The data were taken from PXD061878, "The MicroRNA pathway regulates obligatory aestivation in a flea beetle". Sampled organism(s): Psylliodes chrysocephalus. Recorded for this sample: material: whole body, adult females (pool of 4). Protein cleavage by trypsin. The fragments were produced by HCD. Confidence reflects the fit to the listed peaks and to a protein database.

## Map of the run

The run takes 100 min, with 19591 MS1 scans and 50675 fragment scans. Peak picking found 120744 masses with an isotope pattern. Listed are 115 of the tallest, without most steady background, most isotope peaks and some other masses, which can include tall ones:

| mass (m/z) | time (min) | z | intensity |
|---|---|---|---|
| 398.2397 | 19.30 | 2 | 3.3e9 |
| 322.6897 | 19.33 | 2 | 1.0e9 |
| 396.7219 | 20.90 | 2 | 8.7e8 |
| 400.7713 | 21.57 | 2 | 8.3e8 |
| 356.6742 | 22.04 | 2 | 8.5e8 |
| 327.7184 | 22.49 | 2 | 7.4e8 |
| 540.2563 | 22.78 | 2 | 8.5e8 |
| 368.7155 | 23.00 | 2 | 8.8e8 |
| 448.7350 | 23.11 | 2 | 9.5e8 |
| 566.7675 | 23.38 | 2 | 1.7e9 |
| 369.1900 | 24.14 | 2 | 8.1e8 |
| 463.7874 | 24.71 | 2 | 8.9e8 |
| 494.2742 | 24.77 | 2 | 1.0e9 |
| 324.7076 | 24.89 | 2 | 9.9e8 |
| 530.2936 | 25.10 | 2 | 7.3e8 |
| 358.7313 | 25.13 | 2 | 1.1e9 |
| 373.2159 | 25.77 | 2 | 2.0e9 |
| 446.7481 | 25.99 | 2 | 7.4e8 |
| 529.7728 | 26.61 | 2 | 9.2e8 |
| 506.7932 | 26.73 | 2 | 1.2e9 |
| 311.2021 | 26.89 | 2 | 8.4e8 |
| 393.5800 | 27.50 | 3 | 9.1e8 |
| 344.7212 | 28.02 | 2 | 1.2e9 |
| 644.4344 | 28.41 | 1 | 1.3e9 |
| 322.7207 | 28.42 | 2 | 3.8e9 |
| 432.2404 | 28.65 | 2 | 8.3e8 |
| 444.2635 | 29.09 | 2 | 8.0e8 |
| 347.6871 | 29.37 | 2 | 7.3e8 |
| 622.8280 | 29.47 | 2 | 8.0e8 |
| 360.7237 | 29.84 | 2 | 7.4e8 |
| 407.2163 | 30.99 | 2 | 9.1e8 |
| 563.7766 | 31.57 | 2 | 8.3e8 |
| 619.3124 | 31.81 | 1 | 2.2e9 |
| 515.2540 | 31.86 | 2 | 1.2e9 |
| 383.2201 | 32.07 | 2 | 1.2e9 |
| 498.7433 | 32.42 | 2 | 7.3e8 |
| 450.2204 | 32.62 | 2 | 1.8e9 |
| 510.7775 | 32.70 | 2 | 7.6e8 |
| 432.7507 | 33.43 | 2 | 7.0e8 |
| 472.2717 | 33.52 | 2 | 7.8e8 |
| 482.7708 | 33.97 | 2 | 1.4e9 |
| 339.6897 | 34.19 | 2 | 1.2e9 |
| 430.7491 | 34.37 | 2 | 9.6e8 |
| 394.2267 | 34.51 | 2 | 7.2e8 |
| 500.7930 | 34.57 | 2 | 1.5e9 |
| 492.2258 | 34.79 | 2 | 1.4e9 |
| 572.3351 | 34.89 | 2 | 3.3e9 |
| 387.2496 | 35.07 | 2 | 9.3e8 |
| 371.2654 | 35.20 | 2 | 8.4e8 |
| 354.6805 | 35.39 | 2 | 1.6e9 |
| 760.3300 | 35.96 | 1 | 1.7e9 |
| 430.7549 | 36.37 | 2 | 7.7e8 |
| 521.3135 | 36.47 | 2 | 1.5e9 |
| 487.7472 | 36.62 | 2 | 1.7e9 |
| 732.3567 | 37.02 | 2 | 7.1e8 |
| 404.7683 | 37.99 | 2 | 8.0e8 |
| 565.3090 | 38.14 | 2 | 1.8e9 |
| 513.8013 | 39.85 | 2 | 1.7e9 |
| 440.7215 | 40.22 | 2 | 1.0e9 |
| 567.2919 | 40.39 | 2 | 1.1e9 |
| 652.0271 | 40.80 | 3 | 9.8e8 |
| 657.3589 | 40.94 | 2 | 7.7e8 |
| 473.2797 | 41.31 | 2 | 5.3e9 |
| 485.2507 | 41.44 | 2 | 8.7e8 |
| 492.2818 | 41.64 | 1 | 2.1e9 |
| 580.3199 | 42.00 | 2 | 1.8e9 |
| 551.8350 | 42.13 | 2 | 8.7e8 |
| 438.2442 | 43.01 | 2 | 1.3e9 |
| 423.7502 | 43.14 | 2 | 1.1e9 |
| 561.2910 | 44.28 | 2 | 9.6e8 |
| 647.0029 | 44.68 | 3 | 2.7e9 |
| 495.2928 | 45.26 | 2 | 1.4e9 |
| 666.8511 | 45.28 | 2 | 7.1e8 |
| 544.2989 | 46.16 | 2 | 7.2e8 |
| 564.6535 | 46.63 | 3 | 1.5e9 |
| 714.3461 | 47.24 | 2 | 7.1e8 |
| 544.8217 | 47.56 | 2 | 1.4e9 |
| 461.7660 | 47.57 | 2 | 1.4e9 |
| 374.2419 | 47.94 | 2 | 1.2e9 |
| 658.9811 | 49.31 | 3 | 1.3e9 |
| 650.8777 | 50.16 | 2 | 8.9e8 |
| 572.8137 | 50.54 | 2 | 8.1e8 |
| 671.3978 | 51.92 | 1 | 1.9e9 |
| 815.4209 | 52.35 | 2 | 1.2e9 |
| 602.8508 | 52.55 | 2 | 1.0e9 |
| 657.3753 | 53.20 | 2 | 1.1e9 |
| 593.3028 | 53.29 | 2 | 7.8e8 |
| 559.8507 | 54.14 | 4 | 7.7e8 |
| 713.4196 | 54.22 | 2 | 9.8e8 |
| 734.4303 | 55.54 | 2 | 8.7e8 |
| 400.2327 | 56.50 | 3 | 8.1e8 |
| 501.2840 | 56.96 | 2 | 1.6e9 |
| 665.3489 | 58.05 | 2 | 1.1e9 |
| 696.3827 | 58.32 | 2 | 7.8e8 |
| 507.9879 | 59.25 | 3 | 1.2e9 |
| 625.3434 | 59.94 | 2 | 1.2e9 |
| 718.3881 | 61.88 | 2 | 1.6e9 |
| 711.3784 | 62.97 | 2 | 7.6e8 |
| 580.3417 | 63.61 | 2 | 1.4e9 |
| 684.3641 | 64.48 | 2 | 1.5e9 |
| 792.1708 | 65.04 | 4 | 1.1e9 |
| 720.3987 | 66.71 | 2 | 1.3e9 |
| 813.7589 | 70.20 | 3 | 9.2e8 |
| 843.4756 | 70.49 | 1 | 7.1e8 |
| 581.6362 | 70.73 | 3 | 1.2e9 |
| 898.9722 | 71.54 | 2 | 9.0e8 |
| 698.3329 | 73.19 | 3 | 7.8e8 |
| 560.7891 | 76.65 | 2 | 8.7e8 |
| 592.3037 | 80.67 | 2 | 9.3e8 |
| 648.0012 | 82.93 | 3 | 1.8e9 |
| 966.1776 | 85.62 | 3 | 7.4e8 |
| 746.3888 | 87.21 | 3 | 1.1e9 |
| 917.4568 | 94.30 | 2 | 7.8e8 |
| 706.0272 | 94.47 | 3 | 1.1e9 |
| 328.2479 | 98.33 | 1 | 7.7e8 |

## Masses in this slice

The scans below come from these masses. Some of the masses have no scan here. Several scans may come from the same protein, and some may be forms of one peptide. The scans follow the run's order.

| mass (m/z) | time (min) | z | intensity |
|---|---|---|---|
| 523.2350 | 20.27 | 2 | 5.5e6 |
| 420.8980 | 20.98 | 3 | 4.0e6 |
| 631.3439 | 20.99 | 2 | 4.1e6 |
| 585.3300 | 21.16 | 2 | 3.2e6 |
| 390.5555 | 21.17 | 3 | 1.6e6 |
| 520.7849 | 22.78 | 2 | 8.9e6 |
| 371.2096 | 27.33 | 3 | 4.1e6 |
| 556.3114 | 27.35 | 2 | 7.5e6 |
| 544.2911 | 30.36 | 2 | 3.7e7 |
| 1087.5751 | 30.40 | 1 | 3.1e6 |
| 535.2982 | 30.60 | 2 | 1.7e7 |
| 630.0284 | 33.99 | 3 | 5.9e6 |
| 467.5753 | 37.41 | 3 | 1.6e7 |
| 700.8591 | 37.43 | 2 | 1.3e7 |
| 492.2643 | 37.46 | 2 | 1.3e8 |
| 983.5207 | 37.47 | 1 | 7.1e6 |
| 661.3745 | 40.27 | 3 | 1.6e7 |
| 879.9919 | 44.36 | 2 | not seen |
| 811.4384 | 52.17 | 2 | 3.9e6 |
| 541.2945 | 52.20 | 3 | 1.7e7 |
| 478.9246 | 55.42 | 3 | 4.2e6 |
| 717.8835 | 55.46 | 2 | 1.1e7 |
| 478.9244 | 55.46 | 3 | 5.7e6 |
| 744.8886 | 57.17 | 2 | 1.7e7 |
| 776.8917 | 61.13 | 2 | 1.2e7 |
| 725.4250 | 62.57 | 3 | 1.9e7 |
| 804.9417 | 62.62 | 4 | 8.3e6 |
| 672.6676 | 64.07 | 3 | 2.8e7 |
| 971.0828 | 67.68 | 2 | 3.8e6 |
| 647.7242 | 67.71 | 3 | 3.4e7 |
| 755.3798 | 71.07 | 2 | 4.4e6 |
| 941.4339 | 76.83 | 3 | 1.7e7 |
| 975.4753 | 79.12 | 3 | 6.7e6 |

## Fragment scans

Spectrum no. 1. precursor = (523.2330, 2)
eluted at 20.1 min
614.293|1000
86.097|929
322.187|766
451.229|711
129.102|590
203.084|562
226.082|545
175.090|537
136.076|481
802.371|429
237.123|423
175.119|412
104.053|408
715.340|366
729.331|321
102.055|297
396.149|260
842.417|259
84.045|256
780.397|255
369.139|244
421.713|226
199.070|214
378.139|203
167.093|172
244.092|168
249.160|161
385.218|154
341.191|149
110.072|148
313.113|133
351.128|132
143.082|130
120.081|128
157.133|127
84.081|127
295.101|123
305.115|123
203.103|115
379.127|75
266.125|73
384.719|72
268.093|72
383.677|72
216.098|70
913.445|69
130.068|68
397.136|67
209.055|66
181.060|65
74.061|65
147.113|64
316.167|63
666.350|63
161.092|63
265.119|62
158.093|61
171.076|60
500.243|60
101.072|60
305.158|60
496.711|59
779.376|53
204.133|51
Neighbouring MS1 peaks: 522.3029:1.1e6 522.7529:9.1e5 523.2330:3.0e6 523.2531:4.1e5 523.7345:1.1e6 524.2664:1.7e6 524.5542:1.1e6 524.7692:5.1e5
Fragment ions:
| m/z | ion |
|---|---|
| 175.119 | y1 +R |
| 322.187 | y2 +F |
| 451.229 | y3 +E |
| 614.293 | y4 +Y |
| 715.340 | y5 +T |
| 802.371 | y6 +S |
| 244.092 | b2 +EN |
| 158.093 | y1-NH3 |
| 305.158 | y2-NH3 |
| 226.082 | b2-H2O |
| 313.113 | b3-H2O |
| 102.055 | a1 |
| 216.098 | a2 |
| 74.061 | immonium T |
| 84.045 | immonium E-H2O |
| 120.081 | immonium F |
| 136.076 | immonium Y |
Proposed peptides:
1) ENSTYEFR [0.99]

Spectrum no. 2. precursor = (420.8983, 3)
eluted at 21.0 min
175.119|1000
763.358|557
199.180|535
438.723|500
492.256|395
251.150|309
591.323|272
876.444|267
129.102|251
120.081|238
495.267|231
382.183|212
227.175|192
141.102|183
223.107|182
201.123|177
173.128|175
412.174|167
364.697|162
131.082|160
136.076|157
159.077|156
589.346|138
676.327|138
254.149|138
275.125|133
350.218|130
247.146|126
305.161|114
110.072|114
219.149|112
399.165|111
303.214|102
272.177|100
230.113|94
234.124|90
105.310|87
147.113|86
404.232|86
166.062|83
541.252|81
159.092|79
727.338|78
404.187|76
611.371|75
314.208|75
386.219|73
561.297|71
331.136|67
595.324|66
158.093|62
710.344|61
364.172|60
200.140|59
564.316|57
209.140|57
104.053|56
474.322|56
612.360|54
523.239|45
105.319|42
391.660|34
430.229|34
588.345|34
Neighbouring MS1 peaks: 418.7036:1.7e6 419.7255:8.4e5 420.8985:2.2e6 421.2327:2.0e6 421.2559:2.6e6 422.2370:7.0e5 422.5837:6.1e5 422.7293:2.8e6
Fragment ions:
| m/z | ion |
|---|---|
| 175.119 | y1 +R |
| 303.214 | y2 +K |
| 561.297 | y4 +EE |
| 676.327 | y5 +D |
| 763.358 | y6 +S |
| 382.183 | y6++ |
| 876.444 | y7 +I |
| 438.723 | y7++ |
| 495.267 | y8++ +I |
| 595.324 | y10++ +SL |
| 159.077 | b2 +AS |
| 158.093 | y1-NH3 |
| 254.149 | b3-H2O |
| 131.082 | a2 |
| 314.208 | internal SLI |
Proposed peptides:
1) ASLIISDEEKR [0.99]

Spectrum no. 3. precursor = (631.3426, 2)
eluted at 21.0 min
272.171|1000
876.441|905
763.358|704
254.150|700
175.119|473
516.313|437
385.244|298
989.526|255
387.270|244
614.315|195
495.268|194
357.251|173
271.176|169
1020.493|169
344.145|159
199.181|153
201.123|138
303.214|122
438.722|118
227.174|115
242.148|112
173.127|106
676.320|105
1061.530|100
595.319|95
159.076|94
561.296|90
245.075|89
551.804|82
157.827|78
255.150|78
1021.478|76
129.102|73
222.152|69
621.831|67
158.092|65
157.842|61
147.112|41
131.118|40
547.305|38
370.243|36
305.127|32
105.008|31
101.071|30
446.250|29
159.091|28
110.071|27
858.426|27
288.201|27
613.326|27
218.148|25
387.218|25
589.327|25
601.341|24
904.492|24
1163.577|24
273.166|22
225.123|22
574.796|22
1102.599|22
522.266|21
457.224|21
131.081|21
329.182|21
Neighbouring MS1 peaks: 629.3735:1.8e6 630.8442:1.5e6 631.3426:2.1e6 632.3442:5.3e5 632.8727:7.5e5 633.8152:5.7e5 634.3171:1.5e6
Fragment ions:
| m/z | ion |
|---|---|
| 175.119 | y1 +R |
| 303.214 | y2 +K |
| 561.296 | y4 +EE |
| 676.320 | y5 +D |
| 763.358 | y6 +S |
| 876.441 | y7 +I |
| 438.722 | y7++ |
| 989.526 | y8 +I |
| 495.268 | y8++ |
| 1102.599 | y9 +L |
| 551.804 | y9++ |
| 595.319 | y10++ +S |
| 159.076 | b2 +AS |
| 385.244 | b4 +LI |
| 158.092 | y1-NH3 |
| 858.426 | y7-H2O |
| 254.150 | b3-H2O |
| 131.081 | a2 |
| 357.251 | a4 |
| 621.831 | precursor-H2O++ |
| 173.127 | internal SL-CO |
| 199.181 | internal LI-CO |
| 201.123 | internal SL |
| 227.174 | internal LI |
| 245.075 | internal DE |
Proposed peptides:
1) ASLIISDEEKR at M+1 [0.99]

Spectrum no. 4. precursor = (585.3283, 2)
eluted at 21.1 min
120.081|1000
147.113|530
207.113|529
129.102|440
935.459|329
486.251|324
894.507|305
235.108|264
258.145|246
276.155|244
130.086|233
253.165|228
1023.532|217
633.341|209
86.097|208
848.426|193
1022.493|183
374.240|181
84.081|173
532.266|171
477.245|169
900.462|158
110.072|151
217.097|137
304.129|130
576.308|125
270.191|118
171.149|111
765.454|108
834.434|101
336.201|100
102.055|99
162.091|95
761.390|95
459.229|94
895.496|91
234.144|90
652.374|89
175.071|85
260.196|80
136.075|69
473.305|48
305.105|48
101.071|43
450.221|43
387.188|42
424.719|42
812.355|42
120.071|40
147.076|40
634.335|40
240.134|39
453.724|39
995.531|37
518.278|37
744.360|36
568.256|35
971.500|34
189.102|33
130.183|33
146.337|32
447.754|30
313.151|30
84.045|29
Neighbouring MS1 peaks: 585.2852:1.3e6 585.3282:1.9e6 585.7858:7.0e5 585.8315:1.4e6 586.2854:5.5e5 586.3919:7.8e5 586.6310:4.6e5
Fragment ions:
| m/z | ion |
|---|---|
| 147.113 | y1 +K |
| 276.155 | y2 +E |
| 518.278 | y4 +LE |
| 900.462 | y8 |
| 270.191 | b2 +LR |
| 652.374 | b6 |
| 765.454 | b7 +L |
| 894.507 | b8 +E |
| 447.754 | b8++ |
| 1023.532 | b9 +E |
| 129.102 | y1-H2O |
| 130.086 | y1-NH3 |
| 258.145 | y2-H2O |
| 387.188 | y3-H2O |
| 253.165 | b2-NH3 |
| 84.045 | immonium E-H2O |
| 84.081 | immonium K-NH3 |
| 86.097 | immonium L/I |
| 102.055 | immonium E |
Proposed peptides:
1) LRPGEVLEEK [0.99]
Likely co-fragmented peptide: FSSSQC[Carbamidomethyl]VNLK [z=2] - b2 235.108, y2 260.196, y3 374.240, y4 473.305, y6 761.390, y7 848.426, y8 935.459, y9 1022.493

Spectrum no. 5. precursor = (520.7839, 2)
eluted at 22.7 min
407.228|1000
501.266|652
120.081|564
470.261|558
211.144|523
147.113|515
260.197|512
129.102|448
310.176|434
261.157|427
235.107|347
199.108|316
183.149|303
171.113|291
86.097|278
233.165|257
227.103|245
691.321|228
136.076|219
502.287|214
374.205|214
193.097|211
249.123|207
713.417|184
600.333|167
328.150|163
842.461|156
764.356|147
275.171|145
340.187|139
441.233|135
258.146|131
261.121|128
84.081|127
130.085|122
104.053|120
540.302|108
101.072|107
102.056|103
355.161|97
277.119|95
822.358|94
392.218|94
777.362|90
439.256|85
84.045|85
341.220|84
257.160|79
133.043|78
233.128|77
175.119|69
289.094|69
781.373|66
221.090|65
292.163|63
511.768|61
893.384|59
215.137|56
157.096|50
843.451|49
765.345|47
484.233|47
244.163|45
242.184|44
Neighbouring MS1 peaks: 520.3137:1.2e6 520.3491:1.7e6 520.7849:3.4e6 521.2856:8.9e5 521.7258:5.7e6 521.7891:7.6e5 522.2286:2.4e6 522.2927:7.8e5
Fragment ions:
| m/z | ion |
|---|---|
| 147.113 | y1 +K |
| 275.171 | y2 +Q |
| 501.266 | y4 +PE |
| 600.333 | y5 +V |
| 713.417 | y6 +L |
| 842.461 | y7 +E |
| 470.261 | y8++ +P |
| 199.108 | b2 +TP |
| 328.150 | b3 +E |
| 441.233 | b4 +L |
| 540.302 | b5 +V |
| 129.102 | y1-H2O |
| 130.085 | y1-NH3 |
| 257.160 | y2-H2O |
| 258.146 | y2-NH3 |
| 171.113 | a2 |
| 340.187 | internal PEL |
| 355.161 | internal PEQ |
| 439.256 | internal PELV |
| 84.045 | immonium E-H2O |
| 84.081 | immonium K-NH3 |
| 86.097 | immonium L/I |
| 101.072 | immonium Q |
| 102.056 | immonium E |
Proposed peptides:
1) TPELVPEQK [0.99]

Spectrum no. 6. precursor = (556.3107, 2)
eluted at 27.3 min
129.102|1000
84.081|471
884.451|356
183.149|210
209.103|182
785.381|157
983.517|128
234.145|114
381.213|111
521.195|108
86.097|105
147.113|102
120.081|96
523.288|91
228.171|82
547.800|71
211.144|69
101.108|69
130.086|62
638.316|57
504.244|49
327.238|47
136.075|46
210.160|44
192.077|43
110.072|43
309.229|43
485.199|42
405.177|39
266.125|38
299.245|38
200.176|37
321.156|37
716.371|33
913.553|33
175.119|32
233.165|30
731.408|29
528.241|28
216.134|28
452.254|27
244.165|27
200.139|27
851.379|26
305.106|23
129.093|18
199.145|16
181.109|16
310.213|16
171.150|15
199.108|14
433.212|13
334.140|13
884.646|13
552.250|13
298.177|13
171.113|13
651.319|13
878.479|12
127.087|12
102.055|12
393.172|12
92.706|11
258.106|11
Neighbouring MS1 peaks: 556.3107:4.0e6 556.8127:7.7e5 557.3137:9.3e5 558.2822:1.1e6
Fragment ions:
| m/z | ion |
|---|---|
| 147.113 | y1 +K |
| 234.145 | y2 +S |
| 381.213 | y3 +F |
| 452.254 | y4 +A |
| 523.288 | y5 +A |
| 638.316 | y6 +D |
| 785.381 | y7 +F |
| 884.451 | y8 +V |
| 983.517 | y9 +V |
| 228.171 | b2 +KV |
| 327.238 | b3 +V |
| 731.408 | b7 |
| 878.479 | b8 +F |
| 129.102 | y1-H2O |
| 130.086 | y1-NH3 |
| 216.134 | y2-H2O |
| 210.160 | b2-H2O |
| 211.144 | b2-NH3 |
| 309.229 | b3-H2O |
| 310.213 | b3-NH3 |
| 101.108 | a1 |
| 200.176 | a2 |
| 299.245 | a3 |
| 547.800 | precursor-NH3++ |
| 334.140 | internal FDA |
| 405.177 | internal FDAA |
| 84.081 | immonium K-NH3 |
| 120.081 | immonium F |
Proposed peptides:
1) KVVFDAAFSK [0.99]

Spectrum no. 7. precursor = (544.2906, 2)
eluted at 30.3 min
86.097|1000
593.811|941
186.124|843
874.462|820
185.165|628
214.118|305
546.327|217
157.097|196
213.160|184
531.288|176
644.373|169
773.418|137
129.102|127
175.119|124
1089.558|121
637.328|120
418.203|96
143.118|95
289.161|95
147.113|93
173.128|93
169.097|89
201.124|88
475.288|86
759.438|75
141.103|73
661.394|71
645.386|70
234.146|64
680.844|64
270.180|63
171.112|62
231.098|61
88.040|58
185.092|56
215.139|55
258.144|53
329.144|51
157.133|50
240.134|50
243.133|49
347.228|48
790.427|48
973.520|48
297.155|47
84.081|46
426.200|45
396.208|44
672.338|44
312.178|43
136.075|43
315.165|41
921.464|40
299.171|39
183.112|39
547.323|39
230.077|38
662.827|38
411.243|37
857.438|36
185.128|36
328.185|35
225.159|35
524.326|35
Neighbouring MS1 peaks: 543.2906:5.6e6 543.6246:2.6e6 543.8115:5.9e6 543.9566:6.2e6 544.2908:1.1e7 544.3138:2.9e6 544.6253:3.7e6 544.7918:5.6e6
Fragment ions:
| m/z | ion |
|---|---|
| 175.119 | y1 +R |
| 289.161 | y3 +GG |
| 418.203 | y4 +E |
| 531.288 | y5 +I |
| 644.373 | y6 +I |
| 773.418 | y7 +E |
| 874.462 | y8 +T |
| 973.520 | y9 +V |
| 214.118 | b2 +NV |
| 315.165 | b3 +T |
| 857.438 | y8-NH3 |
| 297.155 | b3-H2O |
| 426.200 | b4-H2O |
| 186.124 | a2 |
| 173.128 | internal VT-CO |
| 183.112 | internal VT-H2O |
| 201.124 | internal VT |
| 215.139 | internal EI-CO |
| 231.098 | internal TE |
| 243.133 | internal EI |
| 86.097 | immonium L/I |
Proposed peptides:
1) NVTEIIEGGR [0.99]

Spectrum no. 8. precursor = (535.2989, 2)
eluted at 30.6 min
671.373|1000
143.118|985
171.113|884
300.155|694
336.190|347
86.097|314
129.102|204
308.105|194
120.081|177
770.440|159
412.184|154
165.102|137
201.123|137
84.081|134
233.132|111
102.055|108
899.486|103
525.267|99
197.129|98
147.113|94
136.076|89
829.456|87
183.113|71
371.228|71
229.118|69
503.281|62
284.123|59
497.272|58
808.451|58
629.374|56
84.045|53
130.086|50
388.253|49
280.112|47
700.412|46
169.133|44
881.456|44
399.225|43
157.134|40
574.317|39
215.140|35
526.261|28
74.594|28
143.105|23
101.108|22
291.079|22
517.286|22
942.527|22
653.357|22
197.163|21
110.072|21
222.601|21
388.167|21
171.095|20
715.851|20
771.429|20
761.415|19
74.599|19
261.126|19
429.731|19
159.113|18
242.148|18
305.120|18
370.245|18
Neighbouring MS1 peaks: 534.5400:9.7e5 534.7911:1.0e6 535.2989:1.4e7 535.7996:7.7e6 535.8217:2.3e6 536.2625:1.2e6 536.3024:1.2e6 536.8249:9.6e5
Fragment ions:
| m/z | ion |
|---|---|
| 147.113 | y1 +K |
| 388.253 | y3 +QL |
| 503.281 | y4 +D |
| 574.317 | y5 +A |
| 671.373 | y6 +P |
| 336.190 | y6++ |
| 770.440 | y7 +V |
| 899.486 | y8 +E |
| 171.113 | b2 +GI |
| 300.155 | b3 +E |
| 399.225 | b4 +V |
| 129.102 | y1-H2O |
| 130.086 | y1-NH3 |
| 370.245 | y3-H2O |
| 371.228 | y3-NH3 |
| 653.357 | y6-H2O |
| 143.118 | a2 |
| 169.133 | internal VP-CO |
| 197.129 | internal VP |
| 201.123 | internal EV-CO |
| 229.118 | internal EV |
| 242.148 | internal QL |
| 284.123 | internal PAD |
| 412.184 | internal PADQ |
| 525.267 | internal PADQL |
| 84.045 | immonium E-H2O |
| 84.081 | immonium K-NH3 |
| 86.097 | immonium L/I |
| 101.108 | immonium K |
| 102.055 | immonium E |
Proposed peptides:
1) GIEVPADQLK [0.99]

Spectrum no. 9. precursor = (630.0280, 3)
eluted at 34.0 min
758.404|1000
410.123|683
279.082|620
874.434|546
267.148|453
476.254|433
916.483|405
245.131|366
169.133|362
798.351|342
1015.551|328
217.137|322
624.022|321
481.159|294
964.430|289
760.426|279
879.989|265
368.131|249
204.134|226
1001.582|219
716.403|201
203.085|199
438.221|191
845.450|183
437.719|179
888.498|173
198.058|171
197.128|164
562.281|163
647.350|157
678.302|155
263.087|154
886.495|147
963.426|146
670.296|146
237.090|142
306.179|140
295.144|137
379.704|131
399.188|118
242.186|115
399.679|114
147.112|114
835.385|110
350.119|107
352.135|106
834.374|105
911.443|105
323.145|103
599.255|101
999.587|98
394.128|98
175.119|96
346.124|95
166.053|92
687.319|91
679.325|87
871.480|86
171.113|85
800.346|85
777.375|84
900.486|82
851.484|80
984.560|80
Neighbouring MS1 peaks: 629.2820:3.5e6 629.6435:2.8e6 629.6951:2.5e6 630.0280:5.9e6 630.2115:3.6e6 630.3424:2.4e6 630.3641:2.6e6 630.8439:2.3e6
Fragment ions:
| m/z | ion |
|---|---|
| 147.112 | y1 +K |
| 204.134 | y2 +G |
| 562.281 | y5 +TQE |
| 758.404 | y7 +PV |
| 379.704 | y7++ |
| 886.495 | y8 +K |
| 999.587 | y9 +L |
| 851.484 | y15++ |
| 879.989 | y16++ +G |
| 647.350 | b6 |
| 760.426 | b7 +I |
| 888.498 | b8 +Q |
| 1001.582 | b9 +L |
| 984.560 | b9-NH3 |
| 624.022 | precursor-NH3+++ |
Proposed peptides:
1) KGSFLNIQLKPVTQEGK at M+1 [0.99]

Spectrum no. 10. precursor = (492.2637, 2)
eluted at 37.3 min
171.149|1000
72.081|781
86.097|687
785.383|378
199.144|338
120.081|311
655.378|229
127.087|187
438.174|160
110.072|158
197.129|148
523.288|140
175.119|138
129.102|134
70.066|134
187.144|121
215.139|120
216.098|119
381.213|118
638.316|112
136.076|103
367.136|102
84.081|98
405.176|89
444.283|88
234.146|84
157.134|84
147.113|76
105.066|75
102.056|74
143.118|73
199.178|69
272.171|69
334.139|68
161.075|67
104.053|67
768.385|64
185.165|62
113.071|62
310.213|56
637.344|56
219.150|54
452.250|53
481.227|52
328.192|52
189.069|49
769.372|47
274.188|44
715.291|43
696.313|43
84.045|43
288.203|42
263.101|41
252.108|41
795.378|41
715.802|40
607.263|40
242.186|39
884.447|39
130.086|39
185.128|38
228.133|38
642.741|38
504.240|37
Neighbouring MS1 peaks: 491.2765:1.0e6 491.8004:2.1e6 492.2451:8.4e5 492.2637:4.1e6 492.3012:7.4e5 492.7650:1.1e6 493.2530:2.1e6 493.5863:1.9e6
Relative to scan 6, the neutral mass is about 128.09 Da lighter. Recurring here: that scan's y1, y2, y3, y4, y5, y6, y7 and y8. Moved by the same mass: that scan's b3 to 199.144 (b2 here).
Fragment ions:
| m/z | ion |
|---|---|
| 147.113 | y1 +K |
| 234.146 | y2 +S |
| 381.213 | y3 +F |
| 452.250 | y4 +A |
| 523.288 | y5 +A |
| 638.316 | y6 +D |
| 785.383 | y7 +F |
| 884.447 | y8 +V |
| 199.144 | b2 +VV |
| 129.102 | y1-H2O |
| 130.086 | y1-NH3 |
| 171.149 | a2 |
| 263.101 | internal FD |
| 334.139 | internal FDA |
| 405.176 | internal FDAA |
| 72.081 | immonium V |
| 84.081 | immonium K-NH3 |
| 120.081 | immonium F |
Proposed peptides:
1) VVFDAAFSK [0.99]

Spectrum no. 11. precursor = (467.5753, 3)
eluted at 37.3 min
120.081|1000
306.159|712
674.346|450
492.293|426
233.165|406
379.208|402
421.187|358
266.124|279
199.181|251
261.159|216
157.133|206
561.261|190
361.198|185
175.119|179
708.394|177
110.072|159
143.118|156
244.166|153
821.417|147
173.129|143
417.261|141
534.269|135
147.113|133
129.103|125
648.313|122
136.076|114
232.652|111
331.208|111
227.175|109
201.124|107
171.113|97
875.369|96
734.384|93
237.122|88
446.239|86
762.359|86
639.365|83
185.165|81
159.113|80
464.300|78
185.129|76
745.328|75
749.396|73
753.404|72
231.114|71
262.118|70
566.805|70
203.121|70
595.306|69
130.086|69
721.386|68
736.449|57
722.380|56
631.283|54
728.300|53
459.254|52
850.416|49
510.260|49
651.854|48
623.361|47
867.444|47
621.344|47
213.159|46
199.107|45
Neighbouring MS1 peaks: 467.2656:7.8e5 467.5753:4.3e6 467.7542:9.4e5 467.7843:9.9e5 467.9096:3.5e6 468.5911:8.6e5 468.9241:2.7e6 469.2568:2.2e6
Fragment ions:
| m/z | ion |
|---|---|
| 175.119 | y1 +R |
| 306.159 | y2 +M |
| 421.187 | y3 +D |
| 534.269 | y4 +L |
| 648.313 | y5 +N |
| 762.359 | y6 +N |
| 266.124 | b2 +HQ |
| 379.208 | b3 +L |
| 492.293 | b4 +I |
| 639.365 | b5 +F |
| 753.404 | b6 +N |
| 867.444 | b7 +N |
| 631.283 | y5-NH3 |
| 745.328 | y6-NH3 |
| 361.198 | b3-H2O |
| 850.416 | b7-NH3 |
| 464.300 | a4 |
| 199.181 | internal LI-CO |
| 227.175 | internal LI |
| 233.165 | internal IF-CO |
| 261.159 | internal IF |
| 262.118 | internal FN |
| 110.072 | immonium H |
| 120.081 | immonium F |
Proposed peptides:
1) HQLIFNNLDMR [0.99]

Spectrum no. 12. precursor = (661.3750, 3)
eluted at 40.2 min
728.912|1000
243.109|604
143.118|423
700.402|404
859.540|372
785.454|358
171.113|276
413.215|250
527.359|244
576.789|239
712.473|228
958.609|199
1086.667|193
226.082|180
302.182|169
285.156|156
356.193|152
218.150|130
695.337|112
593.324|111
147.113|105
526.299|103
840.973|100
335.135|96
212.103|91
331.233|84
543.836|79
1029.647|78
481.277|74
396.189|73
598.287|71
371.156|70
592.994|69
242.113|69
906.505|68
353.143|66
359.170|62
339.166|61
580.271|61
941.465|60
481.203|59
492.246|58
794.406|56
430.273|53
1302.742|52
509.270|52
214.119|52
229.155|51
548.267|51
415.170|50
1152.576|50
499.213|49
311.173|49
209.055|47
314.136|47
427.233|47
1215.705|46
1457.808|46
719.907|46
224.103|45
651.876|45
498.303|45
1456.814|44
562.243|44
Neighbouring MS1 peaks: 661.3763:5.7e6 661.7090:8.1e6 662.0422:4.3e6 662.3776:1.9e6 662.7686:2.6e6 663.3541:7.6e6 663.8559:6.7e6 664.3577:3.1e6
Fragment ions:
| m/z | ion |
|---|---|
| 147.113 | y1 +K |
| 218.150 | y2 +A |
| 331.233 | y3 +L |
| 527.359 | y5 +PV |
| 712.473 | y7 +GK |
| 859.540 | y8 +F |
| 430.273 | y8++ |
| 958.609 | y9 +V |
| 1029.647 | y10 +A |
| 1086.667 | y11 +G |
| 543.836 | y11++ |
| 1215.705 | y12 +E |
| 1302.742 | y13 +S |
| 651.876 | y13++ |
| 700.402 | y14++ +P |
| 1456.814 | y15 +G |
| 728.912 | y15++ |
| 785.454 | y16++ +L |
| 906.505 | y18++ +NQ |
| 171.113 | b2 +AV |
| 285.156 | b3 +N |
| 413.215 | b4 +Q |
| 526.299 | b5 +L |
| 719.907 | y15-H2O++ |
| 840.973 | y17-NH3++ |
| 396.189 | b4-NH3 |
| 509.270 | b5-NH3 |
| 143.118 | a2 |
| 498.303 | a5 |
| 214.119 | internal VN |
| 224.103 | internal GPS-H2O |
| 242.113 | internal GPS |
| 243.109 | internal NQ |
| 314.136 | internal PSE |
| 356.193 | internal NQL |
| 371.156 | internal GPSE |
| 1457.808 | y15 isotope |
Proposed peptides:
1) AVNQLGPSEGAVFGKPVLAK [0.99]
Likely co-fragmented peptide: VAPNFVFGETNK [z=2] - y5 548.267, y6 695.337, y7 794.406, y10 1152.576

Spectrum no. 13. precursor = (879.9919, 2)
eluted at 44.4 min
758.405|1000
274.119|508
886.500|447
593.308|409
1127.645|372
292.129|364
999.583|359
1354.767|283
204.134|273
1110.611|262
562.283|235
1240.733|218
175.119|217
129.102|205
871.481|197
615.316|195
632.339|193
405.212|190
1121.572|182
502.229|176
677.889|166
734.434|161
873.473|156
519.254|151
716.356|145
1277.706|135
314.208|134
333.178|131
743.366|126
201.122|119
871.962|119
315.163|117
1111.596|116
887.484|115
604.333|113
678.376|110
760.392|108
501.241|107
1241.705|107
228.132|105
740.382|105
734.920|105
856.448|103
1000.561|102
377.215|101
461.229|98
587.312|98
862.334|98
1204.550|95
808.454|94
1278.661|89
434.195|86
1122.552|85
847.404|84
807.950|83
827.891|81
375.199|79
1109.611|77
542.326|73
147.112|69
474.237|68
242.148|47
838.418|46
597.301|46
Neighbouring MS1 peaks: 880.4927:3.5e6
Fragment ions:
| m/z | ion |
|---|---|
| 147.112 | y1 +K |
| 204.134 | y2 +G |
| 333.178 | y3 +E |
| 461.229 | y4 +Q |
| 562.283 | y5 +T |
| 758.405 | y7 +PV |
| 886.500 | y8 +K |
| 999.583 | y9 +L |
| 1127.645 | y10 +Q |
| 1240.733 | y11 +I |
| 1354.767 | y12 +N |
| 677.889 | y12++ |
| 734.434 | y13++ +L |
| 807.950 | y14++ +F |
| 292.129 | b3 +GSF |
| 405.212 | b4 +L |
| 519.254 | b5 +N |
| 632.339 | b6 +I |
| 760.392 | b7 +Q |
| 873.473 | b8 +L |
| 129.102 | y1-H2O |
| 315.163 | y3-H2O |
| 740.382 | y7-H2O |
| 1109.611 | y10-H2O |
| 1110.611 | y10-NH3 |
| 274.119 | b3-H2O |
| 501.241 | b5-H2O |
| 502.229 | b5-NH3 |
| 615.316 | b6-NH3 |
| 743.366 | b7-NH3 |
| 856.448 | b8-NH3 |
| 377.215 | a4 |
| 871.481 | precursor-NH3++ |
| 201.122 | internal VT |
| 228.132 | internal LN |
| 242.148 | internal IQ |
| 375.199 | internal FLN |
| 808.454 | y14++ isotope |
Proposed peptides:
1) GSFLNIQLKPVTQEGK [0.99]

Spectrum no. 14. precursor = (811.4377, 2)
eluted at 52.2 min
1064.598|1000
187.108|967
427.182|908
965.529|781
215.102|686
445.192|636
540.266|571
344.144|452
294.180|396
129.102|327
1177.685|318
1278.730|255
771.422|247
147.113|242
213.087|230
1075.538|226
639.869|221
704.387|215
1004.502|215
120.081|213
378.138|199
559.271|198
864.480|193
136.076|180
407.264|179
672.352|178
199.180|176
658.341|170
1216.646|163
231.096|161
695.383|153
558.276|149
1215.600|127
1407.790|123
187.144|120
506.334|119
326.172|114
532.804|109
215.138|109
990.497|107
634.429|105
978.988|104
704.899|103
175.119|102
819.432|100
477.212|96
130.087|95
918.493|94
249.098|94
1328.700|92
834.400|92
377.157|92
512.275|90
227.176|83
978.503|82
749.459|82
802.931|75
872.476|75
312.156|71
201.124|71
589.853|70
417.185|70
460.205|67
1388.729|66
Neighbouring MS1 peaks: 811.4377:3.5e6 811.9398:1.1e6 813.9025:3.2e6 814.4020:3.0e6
Fragment ions:
| m/z | ion |
|---|---|
| 147.113 | y1 +K |
| 294.180 | y2 +F |
| 407.264 | y3 +I |
| 506.334 | y4 +V |
| 634.429 | y5 +K |
| 749.459 | y6 +D |
| 864.480 | y7 +D |
| 965.529 | y8 +T |
| 1064.598 | y9 +V |
| 532.804 | y9++ |
| 1177.685 | y10 +I |
| 1278.730 | y11 +T |
| 639.869 | y11++ |
| 704.387 | y12++ +E |
| 215.102 | b2 +DV |
| 344.144 | b3 +E |
| 445.192 | b4 +T |
| 558.276 | b5 +I |
| 1215.600 | b11 |
| 1328.700 | b12 +I |
| 129.102 | y1-H2O |
| 130.087 | y1-NH3 |
| 695.383 | y12-H2O++ |
| 427.182 | b4-H2O |
| 540.266 | b5-H2O |
| 187.108 | a2 |
| 802.931 | precursor-NH3++ |
| 187.144 | internal TI-CO |
| 201.124 | internal VT |
| 213.087 | internal ET-H2O |
| 215.138 | internal TI |
| 231.096 | internal ET |
| 460.205 | internal TDDK |
| 120.081 | immonium F |
Proposed peptides:
1) DVETIVTDDKVIFK [0.99]

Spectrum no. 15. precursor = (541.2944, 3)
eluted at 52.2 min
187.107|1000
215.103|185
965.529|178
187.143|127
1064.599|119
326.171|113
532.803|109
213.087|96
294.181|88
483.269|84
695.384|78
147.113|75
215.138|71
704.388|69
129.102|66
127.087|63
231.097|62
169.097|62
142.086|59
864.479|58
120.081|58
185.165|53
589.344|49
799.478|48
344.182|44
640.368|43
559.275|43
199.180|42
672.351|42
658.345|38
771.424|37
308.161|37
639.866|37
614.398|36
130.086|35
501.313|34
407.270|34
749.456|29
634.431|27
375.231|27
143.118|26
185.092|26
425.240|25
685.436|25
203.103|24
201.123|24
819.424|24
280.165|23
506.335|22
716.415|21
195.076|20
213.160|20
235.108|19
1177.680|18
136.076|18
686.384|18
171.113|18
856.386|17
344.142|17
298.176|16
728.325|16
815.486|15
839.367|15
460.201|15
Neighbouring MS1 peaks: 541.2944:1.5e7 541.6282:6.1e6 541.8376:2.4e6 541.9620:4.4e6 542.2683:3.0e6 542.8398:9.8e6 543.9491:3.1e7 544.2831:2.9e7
The same neutral mass as scan 14, in a different charge state and at about the same time. Shared peaks include that scan's y6, y7, y8, y9, y9++, y10, y11++ and y12++.
Fragment ions:
| m/z | ion |
|---|---|
| 147.113 | y1 +K |
| 294.181 | y2 +F |
| 506.335 | y4 +VI |
| 634.431 | y5 +K |
| 749.456 | y6 +D |
| 375.231 | y6++ |
| 864.479 | y7 +D |
| 965.529 | y8 +T |
| 483.269 | y8++ |
| 1064.599 | y9 +V |
| 532.803 | y9++ |
| 1177.680 | y10 +I |
| 589.344 | y10++ |
| 639.866 | y11++ +T |
| 704.388 | y12++ +E |
| 215.103 | b2 +DV |
| 344.142 | b3 +E |
| 129.102 | y1-H2O |
| 130.086 | y1-NH3 |
| 695.384 | y12-H2O++ |
| 187.107 | a2 |
| 185.165 | internal IV-CO |
| 187.143 | internal TI-CO |
| 201.123 | internal VT |
| 203.103 | internal ET-CO |
| 213.087 | internal ET-H2O |
| 213.160 | internal IV |
| 215.138 | internal TI |
| 231.097 | internal ET |
| 326.171 | internal ETI-H2O |
| 344.182 | internal ETI |
| 460.201 | internal TDDK |
| 120.081 | immonium F |
| 640.368 | y11++ isotope |
Proposed peptides:
1) DVETIVTDDKVIFK [0.99]

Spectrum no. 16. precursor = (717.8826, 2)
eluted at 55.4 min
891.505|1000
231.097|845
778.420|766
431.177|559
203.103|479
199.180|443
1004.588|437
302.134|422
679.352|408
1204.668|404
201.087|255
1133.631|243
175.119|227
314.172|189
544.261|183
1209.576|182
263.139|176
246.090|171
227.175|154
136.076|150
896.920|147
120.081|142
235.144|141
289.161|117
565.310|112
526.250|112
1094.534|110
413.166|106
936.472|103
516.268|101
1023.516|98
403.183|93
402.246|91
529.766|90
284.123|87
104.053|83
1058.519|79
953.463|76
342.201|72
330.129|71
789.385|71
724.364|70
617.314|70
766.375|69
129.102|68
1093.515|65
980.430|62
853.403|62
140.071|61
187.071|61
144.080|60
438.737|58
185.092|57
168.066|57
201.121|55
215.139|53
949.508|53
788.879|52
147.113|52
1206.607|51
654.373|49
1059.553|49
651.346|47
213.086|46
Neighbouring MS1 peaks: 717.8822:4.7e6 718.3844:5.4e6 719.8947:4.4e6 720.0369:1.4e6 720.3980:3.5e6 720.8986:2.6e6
Fragment ions:
| m/z | ion |
|---|---|
| 175.119 | y1 +R |
| 289.161 | y2 +N |
| 402.246 | y3 +L |
| 565.310 | y4 +Y |
| 679.352 | y5 +N |
| 778.420 | y6 +V |
| 891.505 | y7 +I |
| 1004.588 | y8 +I |
| 1133.631 | y9 +E |
| 1204.668 | y10 +A |
| 231.097 | b2 +TE |
| 302.134 | b3 +A |
| 431.177 | b4 +E |
| 544.261 | b5 +I |
| 213.086 | b2-H2O |
| 284.123 | b3-H2O |
| 413.166 | b4-H2O |
| 526.250 | b5-H2O |
| 203.103 | a2 |
| 403.183 | a4 |
| 516.268 | a5 |
| 199.180 | internal II-CO |
| 201.087 | internal EA |
| 227.175 | internal II |
| 314.172 | internal AEI |
| 330.129 | internal EAE |
| 136.076 | immonium Y |
Proposed peptides:
1) TEAEIIVNYLNR [0.99]

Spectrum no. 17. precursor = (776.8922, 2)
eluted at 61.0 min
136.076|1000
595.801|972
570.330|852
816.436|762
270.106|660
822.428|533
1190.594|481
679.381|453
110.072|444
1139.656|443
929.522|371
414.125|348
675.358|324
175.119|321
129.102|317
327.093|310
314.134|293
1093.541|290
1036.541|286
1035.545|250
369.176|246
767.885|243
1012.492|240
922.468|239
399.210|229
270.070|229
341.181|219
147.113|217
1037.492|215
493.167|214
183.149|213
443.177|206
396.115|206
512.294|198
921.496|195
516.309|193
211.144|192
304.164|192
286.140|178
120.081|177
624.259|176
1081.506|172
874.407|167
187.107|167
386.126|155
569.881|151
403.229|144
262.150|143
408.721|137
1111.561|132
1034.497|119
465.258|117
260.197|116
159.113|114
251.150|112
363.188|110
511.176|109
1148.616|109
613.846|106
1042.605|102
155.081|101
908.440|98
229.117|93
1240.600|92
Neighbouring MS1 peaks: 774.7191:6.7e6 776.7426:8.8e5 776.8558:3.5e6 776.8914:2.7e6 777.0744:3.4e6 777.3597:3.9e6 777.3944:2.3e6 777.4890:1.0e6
Fragment ions:
| m/z | ion |
|---|---|
| 175.119 | y1 +R |
| 304.164 | y2 +E |
| 403.229 | y3 +V |
| 516.309 | y4 +I |
| 679.381 | y5 +Y |
| 816.436 | y6 +H |
| 929.522 | y7 +L |
| 465.258 | y7++ |
| 1042.605 | y8 +L |
| 1139.656 | y9 +P |
| 570.330 | y9++ |
| 613.846 | y10++ +S |
| 270.070 | b3 +DN[Ammonia-loss]G |
| 327.093 | b4 +G |
| 414.125 | b5 +S |
| 511.176 | b6 +P |
| 624.259 | b7 +L |
| 874.407 | b9 +LH |
| 396.115 | b5-H2O |
| 493.167 | b6-H2O |
| 767.885 | precursor-H2O++ |
| 183.149 | internal PL-CO |
| 211.144 | internal PL |
| 229.117 | internal VE |
| 251.150 | internal LH |
| 110.072 | immonium H |
| 136.076 | immonium Y |
Proposed peptides:
1) DN[Ammonia-loss]GGSPLLHYIVER [0.70]

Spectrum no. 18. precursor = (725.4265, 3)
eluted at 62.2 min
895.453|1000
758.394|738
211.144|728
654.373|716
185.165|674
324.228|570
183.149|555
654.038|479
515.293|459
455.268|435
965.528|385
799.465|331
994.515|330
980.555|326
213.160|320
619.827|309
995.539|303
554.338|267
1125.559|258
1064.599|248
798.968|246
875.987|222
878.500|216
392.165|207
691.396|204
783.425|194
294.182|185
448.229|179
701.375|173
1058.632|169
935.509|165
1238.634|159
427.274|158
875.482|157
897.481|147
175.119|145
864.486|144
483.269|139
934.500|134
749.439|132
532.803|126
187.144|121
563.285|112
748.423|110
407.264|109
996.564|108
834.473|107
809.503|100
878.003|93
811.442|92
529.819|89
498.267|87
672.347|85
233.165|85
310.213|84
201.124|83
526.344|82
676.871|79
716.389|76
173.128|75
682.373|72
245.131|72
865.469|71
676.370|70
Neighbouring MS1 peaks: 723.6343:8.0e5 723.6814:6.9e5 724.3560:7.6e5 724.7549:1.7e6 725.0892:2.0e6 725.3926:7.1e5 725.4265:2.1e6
Fragment ions:
| m/z | ion |
|---|---|
| 294.182 | y2 +FK |
| 407.264 | y3 +I |
| 864.486 | y7 |
| 965.528 | y8 +T |
| 483.269 | y8++ |
| 1064.599 | y9 +V |
| 532.803 | y9++ |
| 811.442 | y14++ |
| 875.482 | y15++ +K |
| 980.555 | y17++ +PL |
| 654.038 | y17+++ |
| 213.160 | b2 +VL |
| 310.213 | b3 +P |
| 185.165 | a2 |
| 654.373 | y17+++ isotope |
| 875.987 | y15++ isotope |
Proposed peptides:
1) VLPLKDVETIVTDDKVIFK at M+2 [0.99]

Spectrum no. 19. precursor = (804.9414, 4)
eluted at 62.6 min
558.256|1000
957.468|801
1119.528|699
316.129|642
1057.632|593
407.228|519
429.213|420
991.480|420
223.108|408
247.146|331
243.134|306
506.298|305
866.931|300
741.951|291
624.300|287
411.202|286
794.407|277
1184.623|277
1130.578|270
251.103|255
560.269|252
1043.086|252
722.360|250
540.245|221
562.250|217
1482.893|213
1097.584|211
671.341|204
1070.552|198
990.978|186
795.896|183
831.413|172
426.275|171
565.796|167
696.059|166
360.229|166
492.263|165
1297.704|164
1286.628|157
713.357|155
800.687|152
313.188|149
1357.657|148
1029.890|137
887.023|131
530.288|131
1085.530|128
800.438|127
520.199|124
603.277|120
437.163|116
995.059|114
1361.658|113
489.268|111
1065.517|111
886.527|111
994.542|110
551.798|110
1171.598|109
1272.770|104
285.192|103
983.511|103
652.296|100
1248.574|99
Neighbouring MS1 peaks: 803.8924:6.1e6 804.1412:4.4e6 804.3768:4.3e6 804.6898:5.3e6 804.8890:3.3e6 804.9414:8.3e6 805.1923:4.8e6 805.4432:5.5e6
Fragment ions:
| m/z | ion |
|---|---|
| 407.228 | y3 +PYK |
| 506.298 | y4 +V |
| 1057.632 | y9 |
| 1272.770 | y11 +SK |
| 1482.893 | y13 +PI |
| 741.951 | y13++ |
| 886.527 | y16++ +FAA |
| 1043.086 | y19++ +PSE |
| 530.288 | b5 |
| 983.511 | b9 |
| 492.263 | b9++ |
| 1130.578 | b10 +F |
| 565.796 | b10++ |
| 722.360 | b13++ +PSE |
| 795.896 | b14++ +F |
| 831.413 | b15++ +A |
| 866.931 | b16++ +A |
| 1184.623 | b22++ |
| 1297.704 | b24++ +IL |
| 489.268 | y4-NH3 |
| 713.357 | b13-H2O++ |
| 1070.552 | b20-H2O++ |
| 313.188 | internal SKP |
| 603.277 | internal PSEFAA |
| 887.023 | y16++ isotope |
Proposed peptides:
1) KGESKPQIDFPSEFAAPISKPIILDVPYK at M+2 [0.99]

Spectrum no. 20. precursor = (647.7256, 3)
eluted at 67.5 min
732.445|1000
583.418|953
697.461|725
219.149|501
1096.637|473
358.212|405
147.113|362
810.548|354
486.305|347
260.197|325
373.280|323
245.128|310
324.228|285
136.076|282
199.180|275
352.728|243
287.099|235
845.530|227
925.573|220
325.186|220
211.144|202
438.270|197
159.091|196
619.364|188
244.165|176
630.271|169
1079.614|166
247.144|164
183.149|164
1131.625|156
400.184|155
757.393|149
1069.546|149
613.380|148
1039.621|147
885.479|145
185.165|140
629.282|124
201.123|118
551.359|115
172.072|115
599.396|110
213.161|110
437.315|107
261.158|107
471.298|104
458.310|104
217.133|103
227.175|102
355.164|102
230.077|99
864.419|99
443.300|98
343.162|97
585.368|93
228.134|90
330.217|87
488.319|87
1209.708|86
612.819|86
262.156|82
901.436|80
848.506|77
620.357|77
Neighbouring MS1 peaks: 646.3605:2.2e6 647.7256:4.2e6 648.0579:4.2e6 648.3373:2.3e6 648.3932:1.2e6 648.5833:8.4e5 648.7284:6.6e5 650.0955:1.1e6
Fragment ions:
| m/z | ion |
|---|---|
| 147.113 | y1 +K |
| 260.197 | y2 +I |
| 373.280 | y3 +I |
| 583.418 | y5 +PI |
| 697.461 | y6 +N |
| 810.548 | y7 +L |
| 925.573 | y8 +D |
| 1039.621 | y9 +N |
| 1096.637 | y10 +G |
| 247.144 | b2 +FV |
| 619.364 | b5 +KPF |
| 732.445 | b6 +I |
| 845.530 | b7 +I |
| 1131.625 | b10 +GND |
| 1079.614 | y10-NH3 |
| 358.212 | b3-NH3 |
| 228.134 | b4-NH3++ |
| 219.149 | a2 |
| 172.072 | internal GN |
| 183.149 | internal PI-CO |
| 199.180 | internal II-CO |
| 211.144 | internal PI |
| 217.133 | internal PF-CO |
| 227.175 | internal II |
| 230.077 | internal ND |
| 245.128 | internal PF |
| 261.158 | internal FI |
| 287.099 | internal GND |
| 324.228 | internal PII |
| 325.186 | internal LNP |
| 343.162 | internal NDL |
| 400.184 | internal IGND |
| 437.315 | internal PIII |
| 438.270 | internal LNPI |
| 471.298 | internal PFII |
| 486.305 | internal KPFI |
Proposed peptides:
1) FVKPFIIGNDLNPIIIK [0.99]

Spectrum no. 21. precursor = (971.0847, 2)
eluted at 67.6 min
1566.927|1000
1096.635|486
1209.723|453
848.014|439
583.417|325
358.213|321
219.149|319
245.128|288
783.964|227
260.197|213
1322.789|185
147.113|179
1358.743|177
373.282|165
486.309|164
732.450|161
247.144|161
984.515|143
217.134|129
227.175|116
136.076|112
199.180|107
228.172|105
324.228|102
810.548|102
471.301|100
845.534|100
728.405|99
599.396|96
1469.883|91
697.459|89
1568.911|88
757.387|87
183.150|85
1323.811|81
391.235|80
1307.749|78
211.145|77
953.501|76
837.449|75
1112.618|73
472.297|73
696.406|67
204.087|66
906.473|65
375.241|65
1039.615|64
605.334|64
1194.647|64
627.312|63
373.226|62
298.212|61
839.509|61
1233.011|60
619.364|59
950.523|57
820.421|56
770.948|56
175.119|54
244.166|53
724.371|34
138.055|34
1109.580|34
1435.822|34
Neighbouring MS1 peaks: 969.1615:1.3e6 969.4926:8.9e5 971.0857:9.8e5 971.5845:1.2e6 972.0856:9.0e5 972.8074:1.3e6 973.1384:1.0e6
The same neutral mass as scan 20, in a different charge state and at about the same time. Shared peaks include scan 20's y1, y2, y3, y5, y6, y7, y9 and y10.
Fragment ions:
| m/z | ion |
|---|---|
| 147.113 | y1 +K |
| 260.197 | y2 +I |
| 373.282 | y3 +I |
| 583.417 | y5 +PI |
| 697.459 | y6 +N |
| 810.548 | y7 +L |
| 1039.615 | y9 +ND |
| 1096.635 | y10 +G |
| 1209.723 | y11 +I |
| 1322.789 | y12 +I |
| 1469.883 | y13 +F |
| 1566.927 | y14 +P |
| 783.964 | y14++ |
| 848.014 | y15++ +K |
| 247.144 | b2 +FV |
| 375.241 | b3 +K |
| 472.297 | b4 +P |
| 619.364 | b5 +F |
| 732.450 | b6 +I |
| 845.534 | b7 +I |
| 1358.743 | b12 |
| 728.405 | b13++ +P |
| 1568.911 | b14 +I |
| 839.509 | y15-NH3++ |
| 358.213 | b3-NH3 |
| 219.149 | a2 |
| 183.150 | internal PI-CO |
| 199.180 | internal II-CO |
| 211.145 | internal PI |
| 217.134 | internal PF-CO |
| 227.175 | internal II |
| 228.172 | internal VK |
| 245.128 | internal PF |
| 324.228 | internal PII |
| 373.226 | internal KPF |
| 486.309 | internal KPFI |
Proposed peptides:
1) FVKPFIIGNDLNPIIIK [0.99]

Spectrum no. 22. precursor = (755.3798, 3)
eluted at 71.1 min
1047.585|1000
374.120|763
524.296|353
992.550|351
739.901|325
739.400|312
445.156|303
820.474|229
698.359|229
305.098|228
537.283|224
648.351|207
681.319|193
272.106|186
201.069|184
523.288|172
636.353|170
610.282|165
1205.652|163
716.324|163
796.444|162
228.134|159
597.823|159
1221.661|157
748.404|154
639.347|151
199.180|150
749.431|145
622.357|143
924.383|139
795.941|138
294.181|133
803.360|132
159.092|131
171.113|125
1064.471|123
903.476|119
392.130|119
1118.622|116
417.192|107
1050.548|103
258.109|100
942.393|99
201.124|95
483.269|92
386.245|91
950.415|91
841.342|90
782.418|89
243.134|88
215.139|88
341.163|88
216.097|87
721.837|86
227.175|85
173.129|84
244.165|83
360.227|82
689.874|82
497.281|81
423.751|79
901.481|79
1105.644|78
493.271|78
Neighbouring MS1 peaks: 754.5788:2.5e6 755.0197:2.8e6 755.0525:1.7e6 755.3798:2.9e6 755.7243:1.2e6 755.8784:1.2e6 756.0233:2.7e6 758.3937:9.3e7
Fragment ions:
| m/z | ion |
|---|---|
| 294.181 | y2 +FK |
| 537.283 | y4 +GW |
| 636.353 | y5 +V |
| 749.431 | y6 +I |
| 820.474 | y7 +A |
| 1047.585 | y9 +NL |
| 524.296 | y9++ |
| 1221.661 | y11 +SS |
| 610.282 | b5 |
| 681.319 | b6 +A |
| 341.163 | b6++ |
| 841.342 | b7 +C[Carbamidomethyl] |
| 942.393 | b8 +T |
| 721.837 | b13++ |
| 782.418 | y14-H2O++ |
| 924.383 | b8-H2O |
| 159.092 | immonium W |
Proposed peptides:
1) HETELAC[Carbamidomethyl]TVSSNLAIVGWFK at M+2 [0.99]

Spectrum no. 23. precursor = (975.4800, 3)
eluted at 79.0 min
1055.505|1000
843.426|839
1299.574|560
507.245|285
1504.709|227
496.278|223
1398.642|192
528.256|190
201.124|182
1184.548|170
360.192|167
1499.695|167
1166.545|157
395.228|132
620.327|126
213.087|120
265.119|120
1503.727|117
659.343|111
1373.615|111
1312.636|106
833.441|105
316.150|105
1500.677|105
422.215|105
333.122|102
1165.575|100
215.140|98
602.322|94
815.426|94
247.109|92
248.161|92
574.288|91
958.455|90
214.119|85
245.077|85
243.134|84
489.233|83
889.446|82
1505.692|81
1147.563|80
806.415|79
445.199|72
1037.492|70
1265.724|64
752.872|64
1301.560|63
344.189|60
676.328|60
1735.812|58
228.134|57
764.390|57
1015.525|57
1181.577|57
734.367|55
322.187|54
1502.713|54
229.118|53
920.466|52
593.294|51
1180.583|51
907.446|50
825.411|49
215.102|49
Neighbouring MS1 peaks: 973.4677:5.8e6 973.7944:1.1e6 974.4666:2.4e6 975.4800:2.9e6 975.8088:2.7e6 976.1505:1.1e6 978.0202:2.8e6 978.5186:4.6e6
Fragment ions:
| m/z | ion |
|---|---|
| 248.161 | y2 +TK |
| 395.228 | y3 +F |
| 496.278 | y4 +T |
| 659.343 | y5 +Y |
| 843.426 | y7 +PS |
| 422.215 | y7++ |
| 958.455 | y8 +D |
| 1055.505 | y9 +P |
| 528.256 | y9++ |
| 1184.548 | y10 +E |
| 1299.574 | y11 +D |
| 1398.642 | y12 +V |
| 1499.695 | y13 +T |
| 265.119 | b2 +YT |
| 507.245 | b4 +IE |
| 620.327 | b5 +I |
| 734.367 | b7 +GG |
| 833.441 | b8 +V |
| 920.466 | b9 +S |
| 1165.575 | b12 +STG |
| 1312.636 | b13 +F |
| 825.411 | y7-H2O |
| 1037.492 | y9-H2O |
| 1166.545 | y10-H2O |
| 247.109 | b2-H2O |
| 360.192 | b3-H2O |
| 489.233 | b4-H2O |
| 602.322 | b5-H2O |
| 815.426 | b8-H2O |
| 1147.563 | b12-H2O |
| 201.124 | internal TV |
| 213.087 | internal PD |
| 214.119 | internal GGV |
| 215.102 | internal VD |
| 215.140 | internal TI |
| 228.134 | internal IGG |
| 243.134 | internal IE |
| 245.077 | internal DE |
| 316.150 | internal TVD |
Proposed peptides:
1) YTIEIGGVSSTGFLTVDEPDPSYTFTK [0.90]

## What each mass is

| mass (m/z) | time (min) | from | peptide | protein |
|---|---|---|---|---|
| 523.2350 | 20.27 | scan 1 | ENSTYEFR | non-specific serine/threonine protein kinase (A0A9P0CR31) |
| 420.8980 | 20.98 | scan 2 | ASLIISDEEKR | non-specific serine/threonine protein kinase (A0A9P0CR31) |
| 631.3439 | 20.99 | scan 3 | ASLIISDEEKR at M+1 | non-specific serine/threonine protein kinase (A0A9P0CR31) |
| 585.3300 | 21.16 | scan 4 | LRPGEVLEEK | non-specific serine/threonine protein kinase (A0A9P0CR31) |
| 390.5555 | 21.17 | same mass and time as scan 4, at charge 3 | LRPGEVLEEK | non-specific serine/threonine protein kinase (A0A9P0CR31) |
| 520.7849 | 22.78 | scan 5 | TPELVPEQK | non-specific serine/threonine protein kinase (A0A9P0CR31) |
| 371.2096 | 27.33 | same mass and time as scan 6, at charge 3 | KVVFDAAFSK | non-specific serine/threonine protein kinase (A0A9P0CR31) |
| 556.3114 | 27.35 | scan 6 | KVVFDAAFSK | non-specific serine/threonine protein kinase (A0A9P0CR31) |
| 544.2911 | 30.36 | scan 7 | NVTEIIEGGR | non-specific serine/threonine protein kinase (A0A9P0CR31) |
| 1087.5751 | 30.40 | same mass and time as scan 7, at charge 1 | NVTEIIEGGR | non-specific serine/threonine protein kinase (A0A9P0CR31) |
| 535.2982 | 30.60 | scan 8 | GIEVPADQLK | non-specific serine/threonine protein kinase (A0A9P0CR31) |
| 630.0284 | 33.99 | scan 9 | KGSFLNIQLKPVTQEGK at M+1 | non-specific serine/threonine protein kinase (A0A9P0CR31) |
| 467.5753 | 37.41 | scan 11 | HQLIFNNLDMR | non-specific serine/threonine protein kinase (A0A9P0CR31) |
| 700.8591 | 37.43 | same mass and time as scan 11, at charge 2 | HQLIFNNLDMR | non-specific serine/threonine protein kinase (A0A9P0CR31) |
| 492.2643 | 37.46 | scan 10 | VVFDAAFSK | non-specific serine/threonine protein kinase (A0A9P0CR31) |
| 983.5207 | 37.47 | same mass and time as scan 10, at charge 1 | VVFDAAFSK | non-specific serine/threonine protein kinase (A0A9P0CR31) |
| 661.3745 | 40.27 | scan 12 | AVNQLGPSEGAVFGKPVLAK | non-specific serine/threonine protein kinase (A0A9P0CR31) |
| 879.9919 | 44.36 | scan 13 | GSFLNIQLKPVTQEGK | non-specific serine/threonine protein kinase (A0A9P0CR31) |
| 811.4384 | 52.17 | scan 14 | DVETIVTDDKVIFK | non-specific serine/threonine protein kinase (A0A9P0CR31) |
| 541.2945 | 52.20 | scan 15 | DVETIVTDDKVIFK | non-specific serine/threonine protein kinase (A0A9P0CR31) |
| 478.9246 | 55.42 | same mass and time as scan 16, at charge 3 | TEAEIIVNYLNR | non-specific serine/threonine protein kinase (A0A9P0CR31) |
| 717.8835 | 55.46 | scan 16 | TEAEIIVNYLNR | non-specific serine/threonine protein kinase (A0A9P0CR31) |
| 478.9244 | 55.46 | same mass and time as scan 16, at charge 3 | TEAEIIVNYLNR | non-specific serine/threonine protein kinase (A0A9P0CR31) |
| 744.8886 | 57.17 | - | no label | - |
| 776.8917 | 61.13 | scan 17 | DN[Ammonia-loss]GGSPLLHYIVER (uncertain) | non-specific serine/threonine protein kinase (A0A9P0CR31), if the peptide is right |
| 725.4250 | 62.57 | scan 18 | VLPLKDVETIVTDDKVIFK at M+2 | non-specific serine/threonine protein kinase (A0A9P0CR31) |
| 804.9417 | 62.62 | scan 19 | KGESKPQIDFPSEFAAPISKPIILDVPYK at M+2 | non-specific serine/threonine protein kinase (A0A9P0CR31) |
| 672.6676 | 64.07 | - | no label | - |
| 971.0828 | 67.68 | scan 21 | FVKPFIIGNDLNPIIIK | non-specific serine/threonine protein kinase (A0A9P0CR31) |
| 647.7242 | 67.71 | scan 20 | FVKPFIIGNDLNPIIIK | non-specific serine/threonine protein kinase (A0A9P0CR31) |
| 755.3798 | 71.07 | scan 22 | HETELAC[Carbamidomethyl]TVSSNLAIVGWFK at M+2 | non-specific serine/threonine protein kinase (A0A9P0CR31) |
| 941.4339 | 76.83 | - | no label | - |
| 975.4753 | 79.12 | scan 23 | YTIEIGGVSSTGFLTVDEPDPSYTFTK | non-specific serine/threonine protein kinase (A0A9P0CR31) |

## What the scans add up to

- Scans 1, 2, 3, 4, 5, 6, 7, 8, 9, 10, 11, 12, 13, 14, 15, 16, 18, 19, 20, 21, 22 and 23: 19 peptides of non-specific serine/threonine protein kinase (PSYICH_LOCUS4557, A0A9P0CR31). These scans cover residues 1209-1217, 1240-1256, 1403-1413, 1415-1424, 1498-1507, 1621-1630, 1674-1700, 1712-1731, 1867-1878, 1932-1942, 1964-1992, 2011-2029, 2142-2161, 2216-2225, 2233-2240 and 2265-2281 of its 8904 residues. Scan 17 may belong here too.